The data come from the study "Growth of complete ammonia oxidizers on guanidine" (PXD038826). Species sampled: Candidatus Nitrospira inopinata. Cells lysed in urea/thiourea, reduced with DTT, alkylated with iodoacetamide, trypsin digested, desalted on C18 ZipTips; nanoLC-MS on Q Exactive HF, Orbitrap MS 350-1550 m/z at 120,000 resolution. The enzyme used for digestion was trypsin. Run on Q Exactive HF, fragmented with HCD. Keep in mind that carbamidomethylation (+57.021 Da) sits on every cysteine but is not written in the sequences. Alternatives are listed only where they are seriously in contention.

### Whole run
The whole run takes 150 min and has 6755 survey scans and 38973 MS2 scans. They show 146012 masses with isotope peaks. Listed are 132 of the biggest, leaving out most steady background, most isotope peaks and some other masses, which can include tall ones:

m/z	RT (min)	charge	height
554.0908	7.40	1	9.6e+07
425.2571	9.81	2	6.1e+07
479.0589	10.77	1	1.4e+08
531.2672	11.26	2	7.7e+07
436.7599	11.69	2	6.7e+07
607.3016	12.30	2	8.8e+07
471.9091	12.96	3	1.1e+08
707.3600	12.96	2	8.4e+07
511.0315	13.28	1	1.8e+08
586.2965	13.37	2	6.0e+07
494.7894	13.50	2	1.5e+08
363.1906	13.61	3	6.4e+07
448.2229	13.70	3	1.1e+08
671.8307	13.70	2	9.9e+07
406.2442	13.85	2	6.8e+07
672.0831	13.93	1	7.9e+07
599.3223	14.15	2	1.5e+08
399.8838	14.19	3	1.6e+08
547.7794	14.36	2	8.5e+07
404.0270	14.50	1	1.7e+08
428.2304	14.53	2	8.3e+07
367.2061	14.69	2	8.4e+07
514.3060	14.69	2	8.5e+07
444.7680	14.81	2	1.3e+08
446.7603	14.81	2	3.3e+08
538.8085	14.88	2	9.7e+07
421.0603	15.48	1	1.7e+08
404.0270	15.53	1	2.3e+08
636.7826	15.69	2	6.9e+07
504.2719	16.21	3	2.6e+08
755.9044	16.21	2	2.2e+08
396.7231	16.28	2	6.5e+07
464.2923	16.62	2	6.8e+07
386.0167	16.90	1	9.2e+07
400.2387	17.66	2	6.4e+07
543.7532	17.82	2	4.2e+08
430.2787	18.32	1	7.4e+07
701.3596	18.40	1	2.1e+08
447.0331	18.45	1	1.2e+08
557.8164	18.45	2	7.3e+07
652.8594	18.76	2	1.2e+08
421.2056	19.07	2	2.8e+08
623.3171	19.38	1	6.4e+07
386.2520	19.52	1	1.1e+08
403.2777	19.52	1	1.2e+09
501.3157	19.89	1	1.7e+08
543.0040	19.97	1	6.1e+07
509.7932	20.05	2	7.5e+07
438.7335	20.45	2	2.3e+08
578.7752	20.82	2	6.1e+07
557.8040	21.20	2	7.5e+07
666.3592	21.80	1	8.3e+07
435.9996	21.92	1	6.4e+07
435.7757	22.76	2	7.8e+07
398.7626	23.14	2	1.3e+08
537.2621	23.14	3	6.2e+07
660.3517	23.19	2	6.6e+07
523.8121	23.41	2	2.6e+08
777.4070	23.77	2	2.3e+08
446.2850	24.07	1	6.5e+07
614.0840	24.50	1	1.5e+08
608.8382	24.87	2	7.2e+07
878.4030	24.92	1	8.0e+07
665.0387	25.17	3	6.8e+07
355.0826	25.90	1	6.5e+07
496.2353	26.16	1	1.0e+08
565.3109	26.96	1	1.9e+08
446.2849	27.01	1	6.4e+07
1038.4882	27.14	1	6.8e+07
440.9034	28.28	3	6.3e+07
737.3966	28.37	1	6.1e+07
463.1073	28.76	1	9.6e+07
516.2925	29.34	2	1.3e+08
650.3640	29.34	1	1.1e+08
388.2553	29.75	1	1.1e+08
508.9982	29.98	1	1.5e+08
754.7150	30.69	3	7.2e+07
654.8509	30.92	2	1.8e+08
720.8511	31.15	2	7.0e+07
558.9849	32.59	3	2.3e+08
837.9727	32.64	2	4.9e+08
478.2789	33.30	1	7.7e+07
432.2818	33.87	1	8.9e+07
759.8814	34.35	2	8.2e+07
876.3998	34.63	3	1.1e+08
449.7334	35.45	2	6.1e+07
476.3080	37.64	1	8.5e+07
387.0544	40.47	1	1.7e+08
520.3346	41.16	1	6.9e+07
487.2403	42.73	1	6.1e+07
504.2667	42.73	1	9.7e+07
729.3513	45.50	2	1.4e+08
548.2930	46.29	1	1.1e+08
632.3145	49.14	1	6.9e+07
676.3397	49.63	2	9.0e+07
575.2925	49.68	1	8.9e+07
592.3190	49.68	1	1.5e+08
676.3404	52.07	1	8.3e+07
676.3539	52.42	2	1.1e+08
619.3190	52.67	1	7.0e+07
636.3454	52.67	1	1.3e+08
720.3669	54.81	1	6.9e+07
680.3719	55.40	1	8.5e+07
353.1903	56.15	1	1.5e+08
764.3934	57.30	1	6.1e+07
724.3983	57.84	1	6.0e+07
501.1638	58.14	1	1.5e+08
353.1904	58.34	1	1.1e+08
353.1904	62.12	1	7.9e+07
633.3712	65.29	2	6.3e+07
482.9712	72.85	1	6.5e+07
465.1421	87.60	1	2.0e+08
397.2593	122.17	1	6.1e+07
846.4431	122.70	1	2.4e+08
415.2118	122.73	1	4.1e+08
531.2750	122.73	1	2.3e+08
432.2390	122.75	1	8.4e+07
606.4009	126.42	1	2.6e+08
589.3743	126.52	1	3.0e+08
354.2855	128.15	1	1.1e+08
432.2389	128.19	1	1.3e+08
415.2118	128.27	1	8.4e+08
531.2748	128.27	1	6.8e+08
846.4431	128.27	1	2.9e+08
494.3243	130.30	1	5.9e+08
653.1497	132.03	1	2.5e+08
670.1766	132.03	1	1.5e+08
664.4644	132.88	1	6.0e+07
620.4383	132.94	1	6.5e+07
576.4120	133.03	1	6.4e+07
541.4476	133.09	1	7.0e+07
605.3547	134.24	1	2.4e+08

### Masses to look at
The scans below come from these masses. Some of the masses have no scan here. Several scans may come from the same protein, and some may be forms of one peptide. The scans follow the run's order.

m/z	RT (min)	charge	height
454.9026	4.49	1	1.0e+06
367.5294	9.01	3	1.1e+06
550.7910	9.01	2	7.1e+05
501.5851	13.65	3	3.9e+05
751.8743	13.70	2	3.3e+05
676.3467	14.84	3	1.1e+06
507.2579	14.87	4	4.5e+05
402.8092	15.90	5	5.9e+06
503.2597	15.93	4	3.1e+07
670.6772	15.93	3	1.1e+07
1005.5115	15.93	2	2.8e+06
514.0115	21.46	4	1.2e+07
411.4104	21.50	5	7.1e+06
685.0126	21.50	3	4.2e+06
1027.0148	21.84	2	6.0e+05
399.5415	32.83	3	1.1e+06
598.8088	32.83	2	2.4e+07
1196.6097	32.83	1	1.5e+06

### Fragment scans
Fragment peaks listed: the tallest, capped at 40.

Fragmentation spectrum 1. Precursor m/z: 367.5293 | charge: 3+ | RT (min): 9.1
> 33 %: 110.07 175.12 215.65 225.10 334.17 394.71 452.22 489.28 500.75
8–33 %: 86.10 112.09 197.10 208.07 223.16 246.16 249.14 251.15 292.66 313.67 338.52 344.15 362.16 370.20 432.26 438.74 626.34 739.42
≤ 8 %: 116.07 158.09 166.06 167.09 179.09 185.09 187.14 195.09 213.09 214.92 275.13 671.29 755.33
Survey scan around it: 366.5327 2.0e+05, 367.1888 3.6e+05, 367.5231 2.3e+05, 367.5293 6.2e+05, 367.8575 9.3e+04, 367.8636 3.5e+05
Proposed sequence: SHHLHGGSIR, near certain, 99%
Source protein: Plastocyanin-like domain-containing protein (NITINOP_0723, A0A0S4KVS0, Candidatus Nitrospira)
Ion assignments: 86.10 -> imm(L/I); 110.07 -> imm(H); 112.09 -> imm(R-NH3); 158.09 -> y1-NH3; 167.09 -> internal HG-CO; 175.12 -> y1; 195.09 -> internal HG; 197.10 -> a2; 223.16 -> internal HL-CO; 225.10 -> b2; 251.15 -> internal HL; 275.13 -> internal HH; 313.67 -> y6²⁺; 334.17 -> a3; 338.52 -> y9³⁺; 344.15 -> b3-H2O; 362.16 -> b3; 432.26 -> y4; 438.74 -> y8²⁺; 489.28 -> y5; 626.34 -> y6; 739.42 -> y7

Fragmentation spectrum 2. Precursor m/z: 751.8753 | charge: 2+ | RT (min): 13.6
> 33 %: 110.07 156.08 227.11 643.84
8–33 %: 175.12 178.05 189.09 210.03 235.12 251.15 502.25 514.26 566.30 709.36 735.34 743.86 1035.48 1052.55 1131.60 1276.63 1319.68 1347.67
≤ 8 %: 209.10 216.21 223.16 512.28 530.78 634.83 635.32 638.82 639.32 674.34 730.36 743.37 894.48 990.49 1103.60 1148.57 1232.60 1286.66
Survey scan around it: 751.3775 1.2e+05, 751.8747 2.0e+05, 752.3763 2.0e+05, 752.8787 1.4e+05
Proposed sequence: SEPHGERLELQAH, near certain, 99%
Source protein: Plastocyanin-like domain-containing protein (NITINOP_0723, A0A0S4KVS0, Candidatus Nitrospira)
Ion assignments: 110.07 -> imm(H); 156.08 -> y1; 189.09 -> a2; 209.10 -> y2-H2O; 227.11 -> y2; 235.12 -> internal PH; 634.83 -> y11-H2O²⁺; 635.32 -> y11-NH3²⁺; 638.82 -> b11²⁺; 639.32 -> b11²⁺+i; 643.84 -> y11²⁺; 674.34 -> b12²⁺; 743.37 -> precursor-NH3²⁺; 1035.48 -> b9; 1052.55 -> y9; 1148.57 -> b10; 1276.63 -> b11; 1286.66 -> y11; 1319.68 -> a12; 1347.67 -> b12

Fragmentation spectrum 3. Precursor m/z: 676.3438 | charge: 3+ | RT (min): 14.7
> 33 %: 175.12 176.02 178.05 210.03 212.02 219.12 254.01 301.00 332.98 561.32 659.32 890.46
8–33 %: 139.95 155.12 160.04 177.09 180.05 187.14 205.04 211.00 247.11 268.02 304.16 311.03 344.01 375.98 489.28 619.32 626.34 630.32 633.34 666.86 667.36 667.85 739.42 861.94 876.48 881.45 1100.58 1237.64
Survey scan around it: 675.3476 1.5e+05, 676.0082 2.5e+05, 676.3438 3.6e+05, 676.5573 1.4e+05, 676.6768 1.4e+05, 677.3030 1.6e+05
Proposed sequence: M[Oxidation]VGGSEIVHSHHLHGGSIR via the M+1 peak, near certain, 99%
Source protein: Plastocyanin-like domain-containing protein (NITINOP_0723, A0A0S4KVS0, Candidatus Nitrospira)
Ion assignments: 175.12 -> y1; 219.12 -> a2; 247.11 -> b2; 489.28 -> y5; 619.32 -> y11²⁺; 626.34 -> y6; 739.42 -> y7; 861.94 -> y16²⁺; 876.48 -> y8; 881.45 -> y17-H2O²⁺; 890.46 -> y17²⁺; 1100.58 -> y10; 1237.64 -> y11

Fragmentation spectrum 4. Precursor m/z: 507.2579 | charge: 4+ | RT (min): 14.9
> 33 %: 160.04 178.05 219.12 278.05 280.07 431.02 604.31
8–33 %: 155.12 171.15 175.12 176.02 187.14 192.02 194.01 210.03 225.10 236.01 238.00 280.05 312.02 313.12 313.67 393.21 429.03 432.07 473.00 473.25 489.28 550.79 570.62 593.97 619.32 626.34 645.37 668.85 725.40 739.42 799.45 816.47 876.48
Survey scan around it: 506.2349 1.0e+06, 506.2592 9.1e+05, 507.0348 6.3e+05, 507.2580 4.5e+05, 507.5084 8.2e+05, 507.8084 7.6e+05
Against scan 1, the neutral mass is about 925.44 Da heavier. Recurring here: that scan's y1, y5, y6, y6²⁺ and y7.
Proposed sequence: M[Oxidation]VGGSEIVHSHHLHGGSIR, near certain, 99%
Source protein: Plastocyanin-like domain-containing protein (NITINOP_0723, A0A0S4KVS0, Candidatus Nitrospira)
Ion assignments: 175.12 -> y1; 219.12 -> a2; 313.67 -> y6²⁺; 489.28 -> y5; 550.79 -> y10²⁺; 593.97 -> y17³⁺; 619.32 -> y11²⁺; 626.34 -> y6; 668.85 -> y12²⁺; 725.40 -> y13²⁺; 739.42 -> y7; 876.48 -> y8

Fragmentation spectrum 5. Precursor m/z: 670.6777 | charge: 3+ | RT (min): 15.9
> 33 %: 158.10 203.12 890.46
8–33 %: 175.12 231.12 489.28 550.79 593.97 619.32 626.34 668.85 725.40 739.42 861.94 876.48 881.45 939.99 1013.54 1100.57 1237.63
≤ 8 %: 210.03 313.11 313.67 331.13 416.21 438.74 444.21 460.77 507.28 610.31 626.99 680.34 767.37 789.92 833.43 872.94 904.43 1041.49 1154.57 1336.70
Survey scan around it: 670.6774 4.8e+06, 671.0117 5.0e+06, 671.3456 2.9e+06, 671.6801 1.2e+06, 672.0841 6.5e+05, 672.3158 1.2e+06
Compared with scan 4, the neutral mass is about 15.99 Da lighter. Recurring here: scan 4's y6²⁺, y7, y8, y10²⁺, y11²⁺, y12²⁺, y13²⁺ and y17³⁺.
Proposed sequence: MVGGSEIVHSHHLHGGSIR, near certain, 99%
Source protein: Plastocyanin-like domain-containing protein (NITINOP_0723, A0A0S4KVS0, Candidatus Nitrospira)
Ion assignments: 175.12 -> y1; 203.12 -> a2; 231.12 -> b2; 313.67 -> y6²⁺; 331.13 -> internal GGSE; 438.74 -> y8²⁺; 489.28 -> y5; 507.28 -> y9²⁺; 550.79 -> y10²⁺; 593.97 -> y17³⁺; 610.31 -> y11-H2O²⁺; 619.32 -> y11²⁺; 626.34 -> y6; 626.99 -> y18³⁺; 668.85 -> y12²⁺; 725.40 -> y13²⁺; 739.42 -> y7; 789.92 -> y14²⁺; 833.43 -> y15²⁺; 861.94 -> y16²⁺; 876.48 -> y8; 881.45 -> y17-H2O²⁺; 890.46 -> y17²⁺; 939.99 -> y18²⁺; 1013.54 -> y9; 1100.57 -> y10; 1237.63 -> y11; 1336.70 -> y12

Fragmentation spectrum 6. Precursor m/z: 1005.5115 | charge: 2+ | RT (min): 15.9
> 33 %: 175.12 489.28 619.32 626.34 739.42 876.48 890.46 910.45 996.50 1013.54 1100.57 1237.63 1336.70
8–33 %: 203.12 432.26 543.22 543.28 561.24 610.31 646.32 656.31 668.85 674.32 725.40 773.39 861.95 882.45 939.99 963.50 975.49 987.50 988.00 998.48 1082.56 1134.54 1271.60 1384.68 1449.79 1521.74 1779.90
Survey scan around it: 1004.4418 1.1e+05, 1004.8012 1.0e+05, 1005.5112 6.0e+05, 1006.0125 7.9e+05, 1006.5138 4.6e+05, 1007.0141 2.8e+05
The same neutral mass as scan 5, in a different charge state and at about the same time. Shared peaks include that scan's y11, y11²⁺, y12, y12²⁺, y13²⁺, y16²⁺, y17²⁺ and y18²⁺.
Proposed sequence: MVGGSEIVHSHHLHGGSIR, near certain, 99%
Source protein: Plastocyanin-like domain-containing protein (NITINOP_0723, A0A0S4KVS0, Candidatus Nitrospira)
Ion assignments: 175.12 -> y1; 203.12 -> a2; 432.26 -> y4; 489.28 -> y5; 543.22 -> b6-H2O; 561.24 -> b6; 610.31 -> y11-H2O²⁺; 619.32 -> y11²⁺; 626.34 -> y6; 646.32 -> a7; 656.31 -> b7-H2O; 668.85 -> y12²⁺; 674.32 -> b7; 725.40 -> y13²⁺; 739.42 -> y7; 773.39 -> b8; 861.95 -> y16²⁺; 876.48 -> y8; 882.45 -> a9; 890.46 -> y17²⁺; 910.45 -> b9; 939.99 -> y18²⁺; 996.50 -> precursor-H2O²⁺; 1013.54 -> y9; 1082.56 -> y10-H2O; 1100.57 -> y10; 1134.54 -> b11; 1237.63 -> y11; 1271.60 -> b12; 1336.70 -> y12; 1384.68 -> b13; 1449.79 -> y13; 1521.74 -> b14; 1779.90 -> y17

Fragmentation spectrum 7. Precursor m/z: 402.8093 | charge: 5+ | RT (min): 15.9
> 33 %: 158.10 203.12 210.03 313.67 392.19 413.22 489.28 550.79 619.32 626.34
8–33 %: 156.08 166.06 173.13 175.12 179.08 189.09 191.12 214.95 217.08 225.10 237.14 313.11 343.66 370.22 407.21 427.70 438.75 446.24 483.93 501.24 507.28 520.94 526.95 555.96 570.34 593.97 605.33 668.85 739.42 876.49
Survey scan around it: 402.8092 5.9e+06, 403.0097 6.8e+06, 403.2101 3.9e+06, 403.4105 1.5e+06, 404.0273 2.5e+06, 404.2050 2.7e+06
Same neutral mass as scan 5, at another charge and at about the same time. Shared peaks include that scan's y7, y8, y8²⁺, y9²⁺, y10²⁺, y11²⁺, y12²⁺ and y17³⁺.
Proposed sequence: MVGGSEIVHSHHLHGGSIR, near certain, 99%
Source protein: Plastocyanin-like domain-containing protein (NITINOP_0723, A0A0S4KVS0, Candidatus Nitrospira)
Ion assignments: 175.12 -> y1; 189.09 -> internal SE-CO; 203.12 -> a2; 217.08 -> internal SE; 225.10 -> internal HS; 237.14 -> internal VH; 313.67 -> y6²⁺; 370.22 -> y7²⁺; 413.22 -> y11³⁺; 438.75 -> y8²⁺; 446.24 -> y12³⁺; 483.93 -> y13³⁺; 489.28 -> y5; 507.28 -> y9²⁺; 526.95 -> y14³⁺; 550.79 -> y10²⁺; 555.96 -> y15³⁺; 593.97 -> y17³⁺; 619.32 -> y11²⁺; 626.34 -> y6; 668.85 -> y12²⁺; 739.42 -> y7; 876.49 -> y8

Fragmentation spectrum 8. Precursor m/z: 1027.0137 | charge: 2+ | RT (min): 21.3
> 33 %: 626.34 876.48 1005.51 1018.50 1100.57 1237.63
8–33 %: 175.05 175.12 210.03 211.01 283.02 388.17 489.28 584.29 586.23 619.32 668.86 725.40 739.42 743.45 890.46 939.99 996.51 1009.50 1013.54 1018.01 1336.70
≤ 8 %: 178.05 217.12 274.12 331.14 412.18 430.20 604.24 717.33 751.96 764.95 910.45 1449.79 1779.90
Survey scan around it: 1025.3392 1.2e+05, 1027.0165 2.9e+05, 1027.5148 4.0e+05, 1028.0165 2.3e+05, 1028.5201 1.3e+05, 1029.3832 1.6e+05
Relative to scan 5, this peptide measures about 43.00 Da heavier. Recurring here: scan 5's y10, y11, y11²⁺, y12, y12²⁺, y13²⁺, y17²⁺ and y18²⁺. Moved by the same mass: scan 5's b2 to 274.12.
Proposed sequence: [Carbamyl]-MVGGSEIVHSHHLHGGSIR, very likely, 90%
Source protein: Plastocyanin-like domain-containing protein (NITINOP_0723, A0A0S4KVS0, Candidatus Nitrospira)
Ion assignments: 175.05 -> b1; 175.12 -> y1; 274.12 -> b2; 331.14 -> b3; 388.17 -> b4; 489.28 -> y5; 586.23 -> b6-H2O; 604.24 -> b6; 619.32 -> y11²⁺; 626.34 -> y6; 668.86 -> y12²⁺; 717.33 -> b7; 725.40 -> y13²⁺; 739.42 -> y7; 876.48 -> y8; 890.46 -> y17²⁺; 939.99 -> y18²⁺; 996.51 -> y9-NH3; 1013.54 -> y9; 1018.01 -> precursor-H2O²⁺; 1018.50 -> precursor-NH3²⁺; 1100.57 -> y10; 1237.63 -> y11; 1336.70 -> y12; 1449.79 -> y13; 1779.90 -> y17

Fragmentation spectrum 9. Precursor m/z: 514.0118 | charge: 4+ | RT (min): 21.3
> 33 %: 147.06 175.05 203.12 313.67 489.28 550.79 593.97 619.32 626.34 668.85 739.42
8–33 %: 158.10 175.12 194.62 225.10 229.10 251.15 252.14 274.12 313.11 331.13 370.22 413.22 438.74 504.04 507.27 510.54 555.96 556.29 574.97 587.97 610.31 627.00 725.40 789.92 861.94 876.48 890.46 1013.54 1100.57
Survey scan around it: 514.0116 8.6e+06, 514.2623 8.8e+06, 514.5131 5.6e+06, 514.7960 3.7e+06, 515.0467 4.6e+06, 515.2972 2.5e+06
Same neutral mass as scan 8, in a different charge state and at about the same time. Shared peaks include that scan's y7, y8, y9, y10, y11²⁺, y12²⁺, y13²⁺ and y17²⁺.
Proposed sequence: [Carbamyl]-MVGGSEIVHSHHLHGGSIR, likely, 75%
Source protein: Plastocyanin-like domain-containing protein (NITINOP_0723, A0A0S4KVS0, Candidatus Nitrospira), if the peptide is right
Ion assignments: 147.06 -> a1; 175.05 -> b1; 175.12 -> y1; 225.10 -> internal HS; 251.15 -> internal HL; 274.12 -> b2; 313.67 -> y6²⁺; 331.13 -> internal GGSE; 370.22 -> y7²⁺; 413.22 -> y11³⁺; 438.74 -> y8²⁺; 489.28 -> y5; 507.27 -> y9²⁺; 550.79 -> y10²⁺; 555.96 -> y15³⁺; 556.29 -> y15³⁺+i; 574.97 -> y16³⁺; 593.97 -> y17³⁺; 610.31 -> y11-H2O²⁺; 619.32 -> y11²⁺; 626.34 -> y6; 627.00 -> y18³⁺; 668.85 -> y12²⁺; 725.40 -> y13²⁺; 739.42 -> y7; 789.92 -> y14²⁺; 861.94 -> y16²⁺; 876.48 -> y8; 890.46 -> y17²⁺; 1013.54 -> y9; 1100.57 -> y10

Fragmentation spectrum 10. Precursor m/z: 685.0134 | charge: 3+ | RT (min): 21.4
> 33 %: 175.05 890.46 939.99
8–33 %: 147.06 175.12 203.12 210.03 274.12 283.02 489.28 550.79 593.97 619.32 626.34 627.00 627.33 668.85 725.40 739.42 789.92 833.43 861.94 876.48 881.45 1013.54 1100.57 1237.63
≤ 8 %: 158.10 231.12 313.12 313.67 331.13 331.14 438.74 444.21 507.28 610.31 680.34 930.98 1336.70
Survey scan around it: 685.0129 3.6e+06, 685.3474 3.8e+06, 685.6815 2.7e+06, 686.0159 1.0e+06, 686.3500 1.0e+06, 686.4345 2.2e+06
The same neutral mass as scan 8, in a different charge state and at about the same time. Shared peaks include that scan's y10, y11, y11²⁺, y12, y12²⁺, y13²⁺, y17²⁺ and y18²⁺.
Proposed sequence: [Carbamyl]-MVGGSEIVHSHHLHGGSIR, very likely, 90%
Source protein: Plastocyanin-like domain-containing protein (NITINOP_0723, A0A0S4KVS0, Candidatus Nitrospira)
Ion assignments: 147.06 -> a1; 175.05 -> b1; 175.12 -> y1; 274.12 -> b2; 313.67 -> y6²⁺; 331.13 -> internal GGSE; 331.14 -> b3; 438.74 -> y8²⁺; 489.28 -> y5; 507.28 -> y9²⁺; 550.79 -> y10²⁺; 593.97 -> y17³⁺; 610.31 -> y11-H2O²⁺; 619.32 -> y11²⁺; 626.34 -> y6; 627.00 -> y18³⁺; 627.33 -> y18³⁺+i; 668.85 -> y12²⁺; 725.40 -> y13²⁺; 739.42 -> y7; 789.92 -> y14²⁺; 833.43 -> y15²⁺; 861.94 -> y16²⁺; 876.48 -> y8; 881.45 -> y17-H2O²⁺; 890.46 -> y17²⁺; 930.98 -> y18-H2O²⁺; 939.99 -> y18²⁺; 1013.54 -> y9; 1100.57 -> y10; 1237.63 -> y11; 1336.70 -> y12

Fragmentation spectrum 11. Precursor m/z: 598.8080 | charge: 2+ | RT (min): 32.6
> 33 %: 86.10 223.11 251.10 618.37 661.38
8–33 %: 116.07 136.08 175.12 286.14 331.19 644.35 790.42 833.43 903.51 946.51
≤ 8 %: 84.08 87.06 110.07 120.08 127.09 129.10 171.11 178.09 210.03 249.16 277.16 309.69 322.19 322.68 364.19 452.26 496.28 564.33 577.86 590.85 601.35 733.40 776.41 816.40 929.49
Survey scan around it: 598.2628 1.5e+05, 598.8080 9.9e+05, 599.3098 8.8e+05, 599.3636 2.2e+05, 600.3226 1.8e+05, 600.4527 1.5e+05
Proposed sequence: SYLGDPAK[Carbamyl]FR, very likely, 90%
Source protein: Plastocyanin-like domain-containing protein (NITINOP_0723, A0A0S4KVS0, Candidatus Nitrospira)
Ion assignments: 86.10 -> imm(L/I); 120.08 -> imm(F); 136.08 -> imm(Y); 171.11 -> internal LG; 175.12 -> y1; 223.11 -> a2; 249.16 -> internal YL-CO; 251.10 -> b2; 277.16 -> internal YL; 286.14 -> internal LGD; 322.19 -> y2; 322.68 -> y5-NH3²⁺; 331.19 -> y5²⁺; 364.19 -> b3; 564.33 -> y4; 644.35 -> y5-NH3; 661.38 -> y5; 776.41 -> y6; 816.40 -> y7-NH3; 833.43 -> y7; 929.49 -> y8-NH3; 946.51 -> y8

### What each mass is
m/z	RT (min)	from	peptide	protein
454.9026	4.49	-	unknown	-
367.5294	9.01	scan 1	SHHLHGGSIR	Plastocyanin-like domain-containing protein (A0A0S4KVS0)
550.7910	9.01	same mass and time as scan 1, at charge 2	SHHLHGGSIR	Plastocyanin-like domain-containing protein (A0A0S4KVS0)
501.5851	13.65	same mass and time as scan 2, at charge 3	SEPHGERLELQAH	Plastocyanin-like domain-containing protein (A0A0S4KVS0)
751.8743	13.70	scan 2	SEPHGERLELQAH	Plastocyanin-like domain-containing protein (A0A0S4KVS0)
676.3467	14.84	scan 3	M[Oxidation]VGGSEIVHSHHLHGGSIR via the M+1 peak	Plastocyanin-like domain-containing protein (A0A0S4KVS0)
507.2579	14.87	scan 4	M[Oxidation]VGGSEIVHSHHLHGGSIR	Plastocyanin-like domain-containing protein (A0A0S4KVS0)
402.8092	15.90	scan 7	MVGGSEIVHSHHLHGGSIR	Plastocyanin-like domain-containing protein (A0A0S4KVS0)
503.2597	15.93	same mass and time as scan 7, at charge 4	MVGGSEIVHSHHLHGGSIR	Plastocyanin-like domain-containing protein (A0A0S4KVS0)
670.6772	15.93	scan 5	MVGGSEIVHSHHLHGGSIR	Plastocyanin-like domain-containing protein (A0A0S4KVS0)
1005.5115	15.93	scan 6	MVGGSEIVHSHHLHGGSIR	Plastocyanin-like domain-containing protein (A0A0S4KVS0)
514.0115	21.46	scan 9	[Carbamyl]-MVGGSEIVHSHHLHGGSIR (uncertain)	Plastocyanin-like domain-containing protein (A0A0S4KVS0), if the peptide is right
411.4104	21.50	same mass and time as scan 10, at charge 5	[Carbamyl]-MVGGSEIVHSHHLHGGSIR	Plastocyanin-like domain-containing protein (A0A0S4KVS0)
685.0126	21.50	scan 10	[Carbamyl]-MVGGSEIVHSHHLHGGSIR	Plastocyanin-like domain-containing protein (A0A0S4KVS0)
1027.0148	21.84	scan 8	[Carbamyl]-MVGGSEIVHSHHLHGGSIR	Plastocyanin-like domain-containing protein (A0A0S4KVS0)
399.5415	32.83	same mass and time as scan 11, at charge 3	SYLGDPAK[Carbamyl]FR	Plastocyanin-like domain-containing protein (A0A0S4KVS0)
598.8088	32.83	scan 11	SYLGDPAK[Carbamyl]FR	Plastocyanin-like domain-containing protein (A0A0S4KVS0)
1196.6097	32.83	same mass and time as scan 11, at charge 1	SYLGDPAK[Carbamyl]FR	Plastocyanin-like domain-containing protein (A0A0S4KVS0)

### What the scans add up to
- Scans 1, 2, 3, 4, 5, 6, 7, 8, 10 and 11: 4 peptides of Plastocyanin-like domain-containing protein (NITINOP_0723, A0A0S4KVS0, Candidatus Nitrospira). These scans cover residues 351-363 and 389-417 of its 1577 residues. Scan 9 may belong here too.